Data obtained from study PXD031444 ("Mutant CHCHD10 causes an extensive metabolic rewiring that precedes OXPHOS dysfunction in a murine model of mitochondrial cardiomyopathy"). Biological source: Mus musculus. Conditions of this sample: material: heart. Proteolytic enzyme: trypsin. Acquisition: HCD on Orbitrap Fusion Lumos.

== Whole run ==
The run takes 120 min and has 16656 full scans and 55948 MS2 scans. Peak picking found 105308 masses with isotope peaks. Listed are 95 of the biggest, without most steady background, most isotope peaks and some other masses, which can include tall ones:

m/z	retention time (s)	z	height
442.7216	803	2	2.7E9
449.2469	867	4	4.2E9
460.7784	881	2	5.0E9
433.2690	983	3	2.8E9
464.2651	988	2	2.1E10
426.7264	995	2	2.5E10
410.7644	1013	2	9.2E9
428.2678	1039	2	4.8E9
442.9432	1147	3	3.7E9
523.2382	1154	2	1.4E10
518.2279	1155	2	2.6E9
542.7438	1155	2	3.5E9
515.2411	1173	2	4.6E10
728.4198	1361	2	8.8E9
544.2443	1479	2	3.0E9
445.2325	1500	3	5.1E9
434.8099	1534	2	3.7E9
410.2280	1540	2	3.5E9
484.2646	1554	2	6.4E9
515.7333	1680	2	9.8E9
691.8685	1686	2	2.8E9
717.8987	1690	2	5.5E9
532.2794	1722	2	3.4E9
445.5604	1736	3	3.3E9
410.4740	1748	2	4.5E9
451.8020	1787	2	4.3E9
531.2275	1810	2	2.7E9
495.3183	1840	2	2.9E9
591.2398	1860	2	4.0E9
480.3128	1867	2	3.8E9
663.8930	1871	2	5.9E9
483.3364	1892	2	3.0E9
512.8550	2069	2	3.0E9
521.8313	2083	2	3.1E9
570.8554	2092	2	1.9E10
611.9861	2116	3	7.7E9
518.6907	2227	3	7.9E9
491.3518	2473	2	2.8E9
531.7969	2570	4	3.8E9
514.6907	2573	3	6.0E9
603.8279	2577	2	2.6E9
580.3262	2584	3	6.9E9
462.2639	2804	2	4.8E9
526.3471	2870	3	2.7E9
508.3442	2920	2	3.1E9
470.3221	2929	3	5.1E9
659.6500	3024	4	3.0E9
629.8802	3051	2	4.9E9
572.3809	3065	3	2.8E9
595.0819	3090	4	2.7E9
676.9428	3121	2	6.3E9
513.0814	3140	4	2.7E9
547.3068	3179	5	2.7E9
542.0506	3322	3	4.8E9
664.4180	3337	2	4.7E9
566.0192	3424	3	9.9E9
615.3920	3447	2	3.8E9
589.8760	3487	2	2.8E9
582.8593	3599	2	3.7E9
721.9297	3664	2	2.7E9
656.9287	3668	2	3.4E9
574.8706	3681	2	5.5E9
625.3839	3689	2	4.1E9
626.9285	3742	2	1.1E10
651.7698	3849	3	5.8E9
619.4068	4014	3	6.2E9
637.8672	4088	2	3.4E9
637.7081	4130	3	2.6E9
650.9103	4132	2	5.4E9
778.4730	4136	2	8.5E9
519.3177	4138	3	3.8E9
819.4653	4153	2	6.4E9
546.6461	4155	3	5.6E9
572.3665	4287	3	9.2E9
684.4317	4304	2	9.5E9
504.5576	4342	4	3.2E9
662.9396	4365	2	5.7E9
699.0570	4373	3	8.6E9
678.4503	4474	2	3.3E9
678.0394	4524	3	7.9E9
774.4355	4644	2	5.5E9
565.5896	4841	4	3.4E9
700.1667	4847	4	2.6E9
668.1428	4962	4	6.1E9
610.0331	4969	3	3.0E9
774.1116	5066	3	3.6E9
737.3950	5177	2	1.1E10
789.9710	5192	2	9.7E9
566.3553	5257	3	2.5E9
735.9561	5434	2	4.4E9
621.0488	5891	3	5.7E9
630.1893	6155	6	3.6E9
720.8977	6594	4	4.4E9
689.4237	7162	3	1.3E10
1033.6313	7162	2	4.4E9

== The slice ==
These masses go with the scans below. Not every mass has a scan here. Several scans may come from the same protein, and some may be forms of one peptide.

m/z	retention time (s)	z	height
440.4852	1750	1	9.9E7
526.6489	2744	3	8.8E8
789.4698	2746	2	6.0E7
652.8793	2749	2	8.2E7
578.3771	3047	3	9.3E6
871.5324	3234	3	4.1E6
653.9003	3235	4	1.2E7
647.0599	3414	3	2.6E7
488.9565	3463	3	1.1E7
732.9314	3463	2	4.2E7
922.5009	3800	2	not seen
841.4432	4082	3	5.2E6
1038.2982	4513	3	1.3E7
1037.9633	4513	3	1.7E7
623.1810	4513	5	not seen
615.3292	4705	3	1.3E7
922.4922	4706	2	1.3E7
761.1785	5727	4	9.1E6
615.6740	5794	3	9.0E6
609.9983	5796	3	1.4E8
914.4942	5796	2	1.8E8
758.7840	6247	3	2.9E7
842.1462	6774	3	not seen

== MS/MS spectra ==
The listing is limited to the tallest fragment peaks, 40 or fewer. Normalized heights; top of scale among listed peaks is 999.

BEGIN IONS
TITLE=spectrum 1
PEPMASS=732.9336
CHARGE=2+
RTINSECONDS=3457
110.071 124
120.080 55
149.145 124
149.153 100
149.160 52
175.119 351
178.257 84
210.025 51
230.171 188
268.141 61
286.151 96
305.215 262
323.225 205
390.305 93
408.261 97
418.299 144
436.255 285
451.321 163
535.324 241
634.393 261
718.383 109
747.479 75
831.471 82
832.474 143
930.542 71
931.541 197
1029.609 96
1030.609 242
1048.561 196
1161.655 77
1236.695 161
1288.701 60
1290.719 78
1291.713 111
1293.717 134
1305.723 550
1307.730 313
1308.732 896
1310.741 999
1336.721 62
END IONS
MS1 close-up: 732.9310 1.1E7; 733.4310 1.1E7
Peptide: (tmtpro)-MVVLGSSALQR
Conf.: 99%
Fragment annotation: y1 at 175.119; y2-NH3 at 286.151; cleaved tag at 305.215; a1 at 408.261; b1 at 436.255; b2 at 535.324; b3 at 634.393; y7 at 718.383; b4 at 747.479; y8 at 831.471; y9 at 930.542; y10 at 1029.609

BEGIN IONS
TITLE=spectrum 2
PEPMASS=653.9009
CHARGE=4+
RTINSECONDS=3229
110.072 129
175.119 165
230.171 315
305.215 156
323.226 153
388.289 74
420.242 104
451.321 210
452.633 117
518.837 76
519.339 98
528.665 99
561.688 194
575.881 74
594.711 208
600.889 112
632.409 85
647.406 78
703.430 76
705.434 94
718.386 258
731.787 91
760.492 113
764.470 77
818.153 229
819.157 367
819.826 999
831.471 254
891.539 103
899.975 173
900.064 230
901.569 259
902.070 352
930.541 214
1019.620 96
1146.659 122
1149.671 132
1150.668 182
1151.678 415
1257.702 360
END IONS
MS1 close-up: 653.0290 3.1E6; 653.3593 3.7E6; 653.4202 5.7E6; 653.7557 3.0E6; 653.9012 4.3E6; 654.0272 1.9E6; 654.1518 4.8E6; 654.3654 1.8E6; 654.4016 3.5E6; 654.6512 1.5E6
Compared with scan 1, this peptide measures about 1147.72 Da heavier. The peaks in common include that scan's y1, y7, y8 and y9.
Peptide: (tmtpro)-DAK(tmtpro)K(tmtpro)PMVVLGSSALQR
Conf.: 90%
Fragment annotation: y1 at 175.119; cleaved tag at 305.215; b1 at 420.242; b4^3+ at 452.633; b6^3+ at 528.665; b7^3+ at 561.688; b8^3+ at 594.711; b9^3+ at 632.409; y7 at 718.386; y15^3+ at 731.787; y8 at 831.471; y9 at 930.541; y12 at 1257.702

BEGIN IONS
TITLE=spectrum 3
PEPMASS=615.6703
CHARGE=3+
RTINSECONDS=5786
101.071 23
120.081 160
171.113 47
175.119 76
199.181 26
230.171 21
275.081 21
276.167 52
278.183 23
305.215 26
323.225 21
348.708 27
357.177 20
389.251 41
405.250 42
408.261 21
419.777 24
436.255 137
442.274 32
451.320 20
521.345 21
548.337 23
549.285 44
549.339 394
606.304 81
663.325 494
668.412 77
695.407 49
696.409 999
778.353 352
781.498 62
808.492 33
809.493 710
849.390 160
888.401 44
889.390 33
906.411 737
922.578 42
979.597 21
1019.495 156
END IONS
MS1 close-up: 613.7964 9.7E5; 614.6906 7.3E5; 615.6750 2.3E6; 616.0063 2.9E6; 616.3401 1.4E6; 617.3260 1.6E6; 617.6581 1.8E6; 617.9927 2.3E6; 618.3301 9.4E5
Peptide: (tmtpro)-M(ox)LFLLGADGGC(cam)ITR at M+1
Conf.: 90%
Fragment annotation: immonium F at 120.081; int LG at 171.113; y1 at 175.119; int GGC(cam) at 275.081; y2 at 276.167; cleaved tag at 305.215; int LGAD at 357.177; y3 at 389.251; y4 at 549.285; y5 at 606.304; y6 at 663.325; y7 at 778.353; y8 at 849.390; y9-H2O at 888.401; y9-NH3 at 889.390; y9 at 906.411; y10 at 1019.495

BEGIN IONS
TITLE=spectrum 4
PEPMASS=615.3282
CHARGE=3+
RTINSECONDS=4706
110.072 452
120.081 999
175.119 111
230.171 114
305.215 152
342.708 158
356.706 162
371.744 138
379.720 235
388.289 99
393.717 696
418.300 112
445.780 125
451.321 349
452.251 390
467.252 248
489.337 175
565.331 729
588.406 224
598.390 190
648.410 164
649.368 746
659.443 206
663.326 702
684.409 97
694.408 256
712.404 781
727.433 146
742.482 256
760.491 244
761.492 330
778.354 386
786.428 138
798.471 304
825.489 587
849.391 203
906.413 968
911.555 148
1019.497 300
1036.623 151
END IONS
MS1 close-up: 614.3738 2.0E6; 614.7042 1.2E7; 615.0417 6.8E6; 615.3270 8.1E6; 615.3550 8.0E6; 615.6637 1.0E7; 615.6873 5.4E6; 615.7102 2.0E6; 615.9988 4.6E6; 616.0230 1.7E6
Peptide: (tmtpro)-M(ox)LFLLGADGGC(cam)ITR
Conf.: 99%
Fragment annotation: immonium F at 120.081; y1 at 175.119; cleaved tag at 305.215; b1 at 452.251; b2 at 565.331; b3-CH4SO at 648.410; y6 at 663.326; a3 at 684.409; b3 at 712.404; b4-CH4SO at 761.492; y7 at 778.354; b4 at 825.489; y8 at 849.391; y9 at 906.413; y10 at 1019.497
Another precursor seems to contribute: (tmtpro)-MVNHFIAEFK(tmtpro), 3+, precursor 615.35. Ions: y1 at 451.321; y2 at 598.390; b3 at 649.368; y3 at 727.433; b4 at 786.428; y4 at 798.471; y5 at 911.555

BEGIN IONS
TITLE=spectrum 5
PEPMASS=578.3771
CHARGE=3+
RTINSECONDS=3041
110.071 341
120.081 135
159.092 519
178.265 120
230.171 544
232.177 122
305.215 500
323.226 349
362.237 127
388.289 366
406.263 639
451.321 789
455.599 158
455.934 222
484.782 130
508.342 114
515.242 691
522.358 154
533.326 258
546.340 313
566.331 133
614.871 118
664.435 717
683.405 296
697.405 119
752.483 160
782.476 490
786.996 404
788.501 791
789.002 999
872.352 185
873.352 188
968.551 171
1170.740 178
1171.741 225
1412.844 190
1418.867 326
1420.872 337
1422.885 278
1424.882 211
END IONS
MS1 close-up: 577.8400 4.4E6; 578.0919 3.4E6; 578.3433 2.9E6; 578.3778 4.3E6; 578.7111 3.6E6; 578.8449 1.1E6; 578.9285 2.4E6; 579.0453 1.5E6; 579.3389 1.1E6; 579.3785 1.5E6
Peptide: (tmtpro)-TPSFLK(tmtpro)K(tmtpro)
Conf.: 80%
Fragment annotation: immonium F at 120.081; cleaved tag at 305.215; b1 at 406.263; y1 at 451.321; y6^2+ at 664.435

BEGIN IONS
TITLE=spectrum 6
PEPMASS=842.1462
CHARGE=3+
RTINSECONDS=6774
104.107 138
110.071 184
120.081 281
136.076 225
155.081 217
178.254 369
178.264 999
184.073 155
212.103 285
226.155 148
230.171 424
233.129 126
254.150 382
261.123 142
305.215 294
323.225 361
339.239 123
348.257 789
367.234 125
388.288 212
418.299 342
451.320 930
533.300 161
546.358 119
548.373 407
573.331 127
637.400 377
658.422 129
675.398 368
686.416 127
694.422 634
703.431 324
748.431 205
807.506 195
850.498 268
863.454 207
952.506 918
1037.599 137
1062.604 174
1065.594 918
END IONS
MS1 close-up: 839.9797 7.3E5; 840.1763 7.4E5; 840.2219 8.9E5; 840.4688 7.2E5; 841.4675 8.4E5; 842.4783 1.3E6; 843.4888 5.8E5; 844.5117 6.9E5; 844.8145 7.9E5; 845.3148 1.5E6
Peptide: (tmtpro)-LQEYNIPGVIQSAIGWK(tmtpro)
Conf.: 90%
Fragment annotation: immonium Y at 136.076; int PGV at 254.150; cleaved tag at 305.215; int IPGV at 367.234; b1 at 418.299; y1 at 451.320; b2 at 546.358; y2 at 637.400; b3 at 675.398; y3 at 694.422; y4 at 807.506; b5 at 952.506; a6 at 1037.599; b6 at 1065.594

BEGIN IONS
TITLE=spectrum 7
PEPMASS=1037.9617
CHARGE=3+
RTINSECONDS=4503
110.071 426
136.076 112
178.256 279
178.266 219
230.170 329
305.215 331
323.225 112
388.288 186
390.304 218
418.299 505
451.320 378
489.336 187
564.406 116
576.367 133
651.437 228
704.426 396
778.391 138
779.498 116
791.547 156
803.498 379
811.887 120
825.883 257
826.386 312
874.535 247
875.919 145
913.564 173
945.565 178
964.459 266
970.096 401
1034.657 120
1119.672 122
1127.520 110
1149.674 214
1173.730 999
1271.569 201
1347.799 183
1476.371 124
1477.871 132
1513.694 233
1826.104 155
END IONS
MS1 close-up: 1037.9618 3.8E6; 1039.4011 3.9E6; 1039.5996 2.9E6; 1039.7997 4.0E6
Peptide: (tmtpro)-IASQVAALDLGYK(tmtpro)PGVEAIRK(tmtpro)
Conf.: 99%
Fragment annotation: immonium Y at 136.076; cleaved tag at 305.215; a1 at 390.304; b1 at 418.299; y1 at 451.320; b2 at 489.336; b3 at 576.367; b4 at 704.426; y4 at 791.547; b5 at 803.498; b6 at 874.535; y11^2+ at 913.564; b7 at 945.565; b13^2+ at 970.096; y15^2+ at 1119.672; y8 at 1173.730; y20^2+ at 1347.799; y11 at 1826.104

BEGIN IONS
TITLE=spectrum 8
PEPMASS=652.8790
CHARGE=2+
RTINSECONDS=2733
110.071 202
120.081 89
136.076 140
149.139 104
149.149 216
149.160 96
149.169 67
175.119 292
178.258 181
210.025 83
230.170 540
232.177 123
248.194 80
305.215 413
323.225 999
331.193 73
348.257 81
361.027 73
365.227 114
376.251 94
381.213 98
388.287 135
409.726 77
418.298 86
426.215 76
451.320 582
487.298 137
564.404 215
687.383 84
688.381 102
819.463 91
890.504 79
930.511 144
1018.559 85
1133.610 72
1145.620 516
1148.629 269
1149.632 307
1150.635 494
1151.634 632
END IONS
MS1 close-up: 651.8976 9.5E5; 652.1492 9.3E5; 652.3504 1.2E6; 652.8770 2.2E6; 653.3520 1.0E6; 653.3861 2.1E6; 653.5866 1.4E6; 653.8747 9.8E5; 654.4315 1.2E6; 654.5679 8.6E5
Peptide: (tmtpro)-ALEAEAAGLR
Conf.: 90%
Fragment annotation: y1 at 175.119; cleaved tag at 305.215; a1 at 348.257; b1 at 376.251; y5 at 487.298; y7 at 687.383

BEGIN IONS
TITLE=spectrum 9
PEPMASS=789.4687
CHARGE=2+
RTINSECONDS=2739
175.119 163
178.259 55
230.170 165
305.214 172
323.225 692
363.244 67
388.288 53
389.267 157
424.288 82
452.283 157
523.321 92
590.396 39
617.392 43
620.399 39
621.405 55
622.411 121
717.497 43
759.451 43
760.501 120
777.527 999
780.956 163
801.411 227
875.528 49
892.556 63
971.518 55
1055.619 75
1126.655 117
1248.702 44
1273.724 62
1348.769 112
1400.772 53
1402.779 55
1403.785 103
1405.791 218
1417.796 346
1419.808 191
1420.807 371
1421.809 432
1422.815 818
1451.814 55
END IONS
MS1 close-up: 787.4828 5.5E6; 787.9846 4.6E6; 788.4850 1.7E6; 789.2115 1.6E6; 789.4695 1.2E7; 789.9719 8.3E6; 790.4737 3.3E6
Peptide: (tmtpro)-FAYDGLK(tmtpro)R
Conf.: 99%
Fragment annotation: y1 at 175.119; cleaved tag at 305.214; y4^2+ at 389.267; a1 at 424.288; b1 at 452.283; b2 at 523.321; y2-NH3 at 590.396; y4-NH3 at 760.501; y4 at 777.527; parent-NH3^2+ at 780.956; b4 at 801.411; y5-NH3 at 875.528; y5 at 892.556; b6 at 971.518; y6 at 1055.619; y7 at 1126.655

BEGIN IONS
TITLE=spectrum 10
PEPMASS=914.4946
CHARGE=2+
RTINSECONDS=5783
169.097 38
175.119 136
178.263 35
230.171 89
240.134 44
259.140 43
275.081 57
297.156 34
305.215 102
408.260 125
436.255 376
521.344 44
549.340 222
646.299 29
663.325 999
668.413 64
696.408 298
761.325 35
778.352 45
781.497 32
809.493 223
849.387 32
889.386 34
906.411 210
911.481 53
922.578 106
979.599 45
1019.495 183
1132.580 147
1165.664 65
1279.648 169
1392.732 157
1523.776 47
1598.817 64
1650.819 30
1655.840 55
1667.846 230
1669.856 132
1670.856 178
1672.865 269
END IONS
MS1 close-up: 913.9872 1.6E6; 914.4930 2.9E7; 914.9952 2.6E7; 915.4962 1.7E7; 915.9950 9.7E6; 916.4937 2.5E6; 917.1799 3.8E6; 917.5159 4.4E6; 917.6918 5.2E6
Compared with scan 4, this peptide measures about 15.99 Da lighter. Recurring here: that scan's y1, y6, y7, y8, y9 and y10. Shifted by that mass: scan 4's b1 to 436.255, b2 to 549.340, b3 to 696.408, b4 to 809.493.
Peptide: (tmtpro)-MLFLLGADGGC(cam)ITR
Conf.: 99%
Fragment annotation: y1 at 175.119; y2-NH3 at 259.140; int GGC(cam) at 275.081; cleaved tag at 305.215; a1 at 408.260; b1 at 436.255; a2 at 521.344; b2 at 549.340; y6-NH3 at 646.299; y6 at 663.325; a3 at 668.413; b3 at 696.408; y7-NH3 at 761.325; y7 at 778.352; a4 at 781.497; b4 at 809.493; y8 at 849.387; y9-NH3 at 889.386; y9 at 906.411; b5 at 922.578; b6 at 979.599; y10 at 1019.495; y11 at 1132.580; b8 at 1165.664; y12 at 1279.648; y13 at 1392.732

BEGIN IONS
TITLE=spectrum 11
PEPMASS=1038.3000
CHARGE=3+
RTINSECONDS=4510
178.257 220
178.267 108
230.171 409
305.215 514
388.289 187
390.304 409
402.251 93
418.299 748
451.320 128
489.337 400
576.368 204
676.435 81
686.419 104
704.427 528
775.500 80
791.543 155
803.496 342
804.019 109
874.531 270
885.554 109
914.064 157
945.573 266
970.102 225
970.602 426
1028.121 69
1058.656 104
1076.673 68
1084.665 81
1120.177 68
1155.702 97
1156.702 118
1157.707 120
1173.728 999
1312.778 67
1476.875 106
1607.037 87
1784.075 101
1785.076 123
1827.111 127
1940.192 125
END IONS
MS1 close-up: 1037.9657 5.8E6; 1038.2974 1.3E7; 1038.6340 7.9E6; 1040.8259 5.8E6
Peptide: (tmtpro)-IASQVAALDLGYK(tmtpro)PGVEAIRK(tmtpro) at M+1
Conf.: 99%
Fragment annotation: cleaved tag at 305.215; a1 at 390.304; b1 at 418.299; y1 at 451.320; b2 at 489.337; b3 at 576.368; a4 at 676.435; b4-H2O at 686.419; b4 at 704.427; a5 at 775.500; y4 at 791.543; b5 at 803.496; b6 at 874.531; b7 at 945.573; y12^2+ at 970.102; y12^2+ isotope at 970.602; b8 at 1058.656; y7 at 1076.673; y8-NH3 at 1156.702; y8-NH3 isotope at 1157.707; y8 at 1173.728

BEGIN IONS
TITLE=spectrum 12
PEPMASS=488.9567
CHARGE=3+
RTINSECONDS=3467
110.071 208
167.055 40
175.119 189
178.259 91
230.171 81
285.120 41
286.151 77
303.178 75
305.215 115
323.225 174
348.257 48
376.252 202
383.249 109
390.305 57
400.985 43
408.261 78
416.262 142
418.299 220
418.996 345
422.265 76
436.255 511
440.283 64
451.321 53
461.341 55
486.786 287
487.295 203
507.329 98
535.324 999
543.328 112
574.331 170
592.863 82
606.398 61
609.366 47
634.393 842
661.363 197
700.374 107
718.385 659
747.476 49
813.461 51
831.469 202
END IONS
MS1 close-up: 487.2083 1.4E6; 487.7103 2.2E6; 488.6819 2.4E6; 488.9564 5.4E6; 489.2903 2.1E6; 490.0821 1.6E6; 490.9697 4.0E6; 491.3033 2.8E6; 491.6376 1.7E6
The same neutral mass as scan 1, in a different charge state and at about the same time. Shared peaks include that scan's b1, b2, b3, b4, y1, y7 and y8.
Peptide: (tmtpro)-MVVLGSSALQR
Conf.: 99%
Fragment annotation: y1 at 175.119; y2-NH3 at 286.151; y2 at 303.178; cleaved tag at 305.215; a1 at 408.261; y3 at 416.262; b1 at 436.255; y4 at 487.295; a2 at 507.329; b2 at 535.324; y5 at 574.331; a3 at 606.398; b3 at 634.393; y6 at 661.363; y7-H2O at 700.374; y7 at 718.385; b4 at 747.476; y8-H2O at 813.461; y8 at 831.469

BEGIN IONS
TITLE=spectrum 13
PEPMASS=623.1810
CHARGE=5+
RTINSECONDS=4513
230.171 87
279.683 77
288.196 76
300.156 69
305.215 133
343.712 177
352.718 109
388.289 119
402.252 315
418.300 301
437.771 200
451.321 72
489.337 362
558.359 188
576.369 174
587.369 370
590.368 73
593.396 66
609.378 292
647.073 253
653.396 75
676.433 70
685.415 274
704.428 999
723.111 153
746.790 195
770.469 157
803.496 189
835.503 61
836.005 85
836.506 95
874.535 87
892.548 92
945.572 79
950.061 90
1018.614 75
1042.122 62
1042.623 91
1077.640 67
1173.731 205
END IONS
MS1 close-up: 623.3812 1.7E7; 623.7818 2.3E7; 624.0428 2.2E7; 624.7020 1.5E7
Same neutral mass as scan 7, in a different charge state and at about the same time. The peaks in common include scan 7's b2, b3, b4, b5, b6, b7, y1 and y8.
Peptide: (tmtpro)-IASQVAALDLGYK(tmtpro)PGVEAIRK(tmtpro)
Conf.: 99%
Fragment annotation: int ALD at 300.156; cleaved tag at 305.215; b1 at 418.300; y1 at 451.321; b2 at 489.337; b3-H2O at 558.359; b3 at 576.369; y8^2+ at 587.369; y10^3+ at 590.368; y11^3+ at 609.378; y12^3+ at 647.073; int GYK(tmtpro) at 653.396; a4 at 676.433; y13^3+ at 685.415; b4 at 704.428; y14^3+ at 723.111; y15^3+ at 746.790; y16^3+ at 770.469; b5 at 803.496; b6 at 874.535; b7 at 945.572; b14^2+ at 1018.614; y8 at 1173.731

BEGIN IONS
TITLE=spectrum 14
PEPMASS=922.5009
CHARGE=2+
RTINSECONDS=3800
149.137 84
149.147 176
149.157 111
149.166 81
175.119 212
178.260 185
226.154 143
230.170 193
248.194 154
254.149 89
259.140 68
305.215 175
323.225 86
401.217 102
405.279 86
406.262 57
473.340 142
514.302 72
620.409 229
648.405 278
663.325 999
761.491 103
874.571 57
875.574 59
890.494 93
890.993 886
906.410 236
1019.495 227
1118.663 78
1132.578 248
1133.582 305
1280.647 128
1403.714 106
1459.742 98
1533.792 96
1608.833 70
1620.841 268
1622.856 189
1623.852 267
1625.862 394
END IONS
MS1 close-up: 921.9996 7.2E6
Same neutral mass as scan 4, in a different charge state, but 15 min earlier. Shared peaks include that scan's y1, y6, y9 and y10.
Peptide: (tmtpro)-M(ox)LFLLGADGGC(cam)ITR
Conf.: 70%
Fragment annotation: y1 at 175.119; y2-NH3 at 259.140; cleaved tag at 305.215; b3-CH4SO at 648.405; y6 at 663.325; b4-CH4SO at 761.491; b5-CH4SO at 874.571; b5-CH4SO isotope at 875.574; parent-CH4SO^2+ at 890.494; y9 at 906.410; y10 at 1019.495; y11 at 1132.578; y11 isotope at 1133.582

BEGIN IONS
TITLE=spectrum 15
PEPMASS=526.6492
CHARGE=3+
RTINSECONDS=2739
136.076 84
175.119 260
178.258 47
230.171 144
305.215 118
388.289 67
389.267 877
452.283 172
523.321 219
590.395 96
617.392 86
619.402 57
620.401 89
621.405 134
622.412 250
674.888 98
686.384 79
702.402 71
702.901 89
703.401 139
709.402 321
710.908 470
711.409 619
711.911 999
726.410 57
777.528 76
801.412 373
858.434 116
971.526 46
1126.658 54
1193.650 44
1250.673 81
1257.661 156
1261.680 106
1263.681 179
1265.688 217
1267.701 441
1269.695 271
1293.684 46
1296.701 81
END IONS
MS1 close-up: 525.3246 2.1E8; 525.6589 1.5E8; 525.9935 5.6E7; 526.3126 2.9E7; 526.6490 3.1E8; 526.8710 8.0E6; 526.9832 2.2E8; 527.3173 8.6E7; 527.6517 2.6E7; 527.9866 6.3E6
Same neutral mass as scan 9, in a different charge state and at about the same time. The peaks in common include scan 9's b1, b2, b4, b6, y1, y4, y4^2+ and y7.
Peptide: (tmtpro)-FAYDGLK(tmtpro)R
Conf.: 99%
Fragment annotation: immonium Y at 136.076; y1 at 175.119; cleaved tag at 305.215; y4^2+ at 389.267; b1 at 452.283; b2 at 523.321; y2-NH3 at 590.395; b3 at 686.384; y4 at 777.528; b4 at 801.412; b5 at 858.434; b6 at 971.526; y7 at 1126.658

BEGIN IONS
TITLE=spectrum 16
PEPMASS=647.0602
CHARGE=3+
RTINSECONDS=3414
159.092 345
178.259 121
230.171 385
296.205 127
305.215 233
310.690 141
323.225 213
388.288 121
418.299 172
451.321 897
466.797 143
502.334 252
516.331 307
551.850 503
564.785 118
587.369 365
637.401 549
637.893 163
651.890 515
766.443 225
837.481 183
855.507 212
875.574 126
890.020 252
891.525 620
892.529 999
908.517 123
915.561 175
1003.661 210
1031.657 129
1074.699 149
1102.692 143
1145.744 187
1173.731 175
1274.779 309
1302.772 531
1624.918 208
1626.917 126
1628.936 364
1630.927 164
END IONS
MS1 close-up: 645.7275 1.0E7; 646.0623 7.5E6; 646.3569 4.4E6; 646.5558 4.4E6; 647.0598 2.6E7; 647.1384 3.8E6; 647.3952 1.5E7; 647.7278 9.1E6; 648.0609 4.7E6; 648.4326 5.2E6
Peptide: (tmtpro)-IRVTTGVAAEWK(tmtpro)
Conf.: 99%
Fragment annotation: immonium W at 159.092; cleaved tag at 305.215; y2-NH3^2+ at 310.690; b1 at 418.299; y1 at 451.321; b6^2+ at 466.797; b7^2+ at 516.331; b8^2+ at 551.850; b9^2+ at 587.369; y2 at 637.401; b10^2+ at 651.890; y3 at 766.443; y4 at 837.481; y5 at 908.517; b6-NH3 at 915.561; a7 at 1003.661; b7 at 1031.657; a8 at 1074.699; b8 at 1102.692; b9 at 1173.731; a10 at 1274.779; b10 at 1302.772

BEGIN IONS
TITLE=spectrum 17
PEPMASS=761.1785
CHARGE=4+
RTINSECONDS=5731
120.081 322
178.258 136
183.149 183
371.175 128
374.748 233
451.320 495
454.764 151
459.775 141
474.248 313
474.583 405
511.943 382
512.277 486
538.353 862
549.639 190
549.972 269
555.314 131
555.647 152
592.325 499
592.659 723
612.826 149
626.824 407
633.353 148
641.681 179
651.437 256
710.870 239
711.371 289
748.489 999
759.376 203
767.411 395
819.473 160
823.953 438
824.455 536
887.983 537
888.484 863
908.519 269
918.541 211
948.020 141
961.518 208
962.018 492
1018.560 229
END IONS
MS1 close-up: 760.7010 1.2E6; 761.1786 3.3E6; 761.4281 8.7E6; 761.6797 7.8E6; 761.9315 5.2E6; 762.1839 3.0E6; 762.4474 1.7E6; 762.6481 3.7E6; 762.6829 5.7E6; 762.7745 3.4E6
Peptide: (tmtpro)-AEQPHTFHPALLQFLVC(cam)PLSK(tmtpro)
Conf.: 99%
Fragment annotation: immonium F at 120.081; int C(cam)PL at 371.175; y4^2+ at 374.748; y1 at 451.320; y5^2+ at 454.764; b10^3+ at 474.248; b10^3+ isotope at 474.583; b11^3+ at 511.943; b11^3+ isotope at 512.277; y2 at 538.353; b12^3+ at 549.639; b12^3+ isotope at 549.972; b13^3+ at 592.325; b13^3+ isotope at 592.659; b8^2+ at 626.824; b3 at 633.353; y3 at 651.437; b10^2+ at 710.870; b10^2+ isotope at 711.371; y4 at 748.489; b11^2+ at 767.411; b12^2+ at 823.953; b12^2+ isotope at 824.455; b13^2+ at 887.983; b13^2+ isotope at 888.484; y5 at 908.519; b14^2+ at 961.518

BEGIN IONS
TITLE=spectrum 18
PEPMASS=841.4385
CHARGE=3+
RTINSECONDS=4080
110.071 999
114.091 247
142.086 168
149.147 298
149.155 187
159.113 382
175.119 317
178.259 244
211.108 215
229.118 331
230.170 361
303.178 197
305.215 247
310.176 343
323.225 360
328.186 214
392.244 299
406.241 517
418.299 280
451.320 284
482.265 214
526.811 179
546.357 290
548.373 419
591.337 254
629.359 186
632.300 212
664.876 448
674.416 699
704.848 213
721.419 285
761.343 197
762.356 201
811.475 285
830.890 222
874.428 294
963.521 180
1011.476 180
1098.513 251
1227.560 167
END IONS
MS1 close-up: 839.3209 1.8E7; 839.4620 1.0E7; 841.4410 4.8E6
Peptide: (tmtpro)-LQQHIQELESHLEAEEGAR at M+1
Conf.: 99%
Fragment annotation: immonium H at 110.071; y1 at 175.119; y3 at 303.178; cleaved tag at 305.215; b4^2+ at 406.241; b1 at 418.299; b6^2+ at 526.811; b2 at 546.357; b7^2+ at 591.337; y6 at 632.300; b3 at 674.416; y7 at 761.343; b4 at 811.475; y8 at 874.428; y9 at 1011.476; y10 at 1098.513; y11 at 1227.560

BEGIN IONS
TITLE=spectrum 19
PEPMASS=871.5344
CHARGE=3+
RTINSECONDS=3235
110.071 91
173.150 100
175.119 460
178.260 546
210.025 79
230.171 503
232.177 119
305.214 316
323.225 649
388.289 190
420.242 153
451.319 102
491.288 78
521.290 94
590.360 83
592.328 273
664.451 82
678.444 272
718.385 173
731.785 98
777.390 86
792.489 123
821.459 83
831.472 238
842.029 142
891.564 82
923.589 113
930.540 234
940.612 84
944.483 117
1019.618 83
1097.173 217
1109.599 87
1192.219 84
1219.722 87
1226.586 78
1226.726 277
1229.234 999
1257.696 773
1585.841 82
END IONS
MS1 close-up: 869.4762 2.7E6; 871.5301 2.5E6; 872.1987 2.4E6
The same neutral mass as scan 2, in a different charge state and at about the same time. Recurring here: scan 2's b1, y1, y7, y8, y9, y12 and y15^3+.
Peptide: (tmtpro)-DAK(tmtpro)K(tmtpro)PMVVLGSSALQR
Conf.: 99%
Fragment annotation: y1 at 175.119; cleaved tag at 305.214; b1 at 420.242; b2 at 491.288; b4^2+ at 678.444; y7 at 718.385; y15^3+ at 731.785; b6^2+ at 792.489; y8 at 831.472; b7^2+ at 842.029; b8^2+ at 891.564; b3 at 923.589; y9 at 930.540; y15^2+ at 1097.173; b15^2+ at 1219.722; y12 at 1257.696

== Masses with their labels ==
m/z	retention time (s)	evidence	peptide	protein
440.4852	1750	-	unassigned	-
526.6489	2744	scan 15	(tmtpro)-FAYDGLK(tmtpro)R	Ndufs1
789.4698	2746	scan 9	(tmtpro)-FAYDGLK(tmtpro)R	Ndufs1
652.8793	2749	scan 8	(tmtpro)-ALEAEAAGLR	Myh14
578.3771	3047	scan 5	(tmtpro)-TPSFLK(tmtpro)K(tmtpro) (uncertain)	Add1 (or a close relative), if the peptide is right
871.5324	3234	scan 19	(tmtpro)-DAK(tmtpro)K(tmtpro)PMVVLGSSALQR	Ndufs1
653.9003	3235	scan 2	(tmtpro)-DAK(tmtpro)K(tmtpro)PMVVLGSSALQR	Ndufs1
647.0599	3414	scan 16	(tmtpro)-IRVTTGVAAEWK(tmtpro)	Ndufs1
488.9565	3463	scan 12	(tmtpro)-MVVLGSSALQR	Ndufs1
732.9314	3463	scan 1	(tmtpro)-MVVLGSSALQR	Ndufs1
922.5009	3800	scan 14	(tmtpro)-M(ox)LFLLGADGGC(cam)ITR (uncertain)	Ndufs1, if the peptide is right
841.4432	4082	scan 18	(tmtpro)-LQQHIQELESHLEAEEGAR at M+1	Myh14
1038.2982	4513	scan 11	(tmtpro)-IASQVAALDLGYK(tmtpro)PGVEAIRK(tmtpro) at M+1	Ndufs1
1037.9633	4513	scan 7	(tmtpro)-IASQVAALDLGYK(tmtpro)PGVEAIRK(tmtpro)	Ndufs1
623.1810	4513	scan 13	(tmtpro)-IASQVAALDLGYK(tmtpro)PGVEAIRK(tmtpro)	Ndufs1
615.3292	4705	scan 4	(tmtpro)-M(ox)LFLLGADGGC(cam)ITR	Ndufs1
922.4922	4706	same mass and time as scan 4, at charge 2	(tmtpro)-M(ox)LFLLGADGGC(cam)ITR	Ndufs1
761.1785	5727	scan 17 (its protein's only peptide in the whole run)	(tmtpro)-AEQPHTFHPALLQFLVC(cam)PLSK(tmtpro)	Pyurf (rests on one peptide)
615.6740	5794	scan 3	(tmtpro)-M(ox)LFLLGADGGC(cam)ITR at M+1	Ndufs1
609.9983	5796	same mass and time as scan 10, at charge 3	(tmtpro)-MLFLLGADGGC(cam)ITR	Ndufs1
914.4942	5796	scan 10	(tmtpro)-MLFLLGADGGC(cam)ITR	Ndufs1
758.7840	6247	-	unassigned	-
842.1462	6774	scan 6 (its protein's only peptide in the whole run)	(tmtpro)-LQEYNIPGVIQSAIGWK(tmtpro)	Cds2 (rests on one peptide)

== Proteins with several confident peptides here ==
- Scans 1, 2, 3, 4, 7, 9, 10, 11, 12, 13, 15, 16 and 19: 6 peptides of NADH-ubiquinone oxidoreductase 75 kDa subunit, mitochondrial (Ndufs1, Q91VD9). These scans cover residues 292-299, 468-483, 500-511, 519-539 and 544-557 of its 727 residues. Scan 14 may belong here too.
- Scans 8 and 18: 2 peptides of Myosin-14 (Myh14, Q6URW6). These scans cover residues 969-987 and 1361-1370 of its 2000 residues.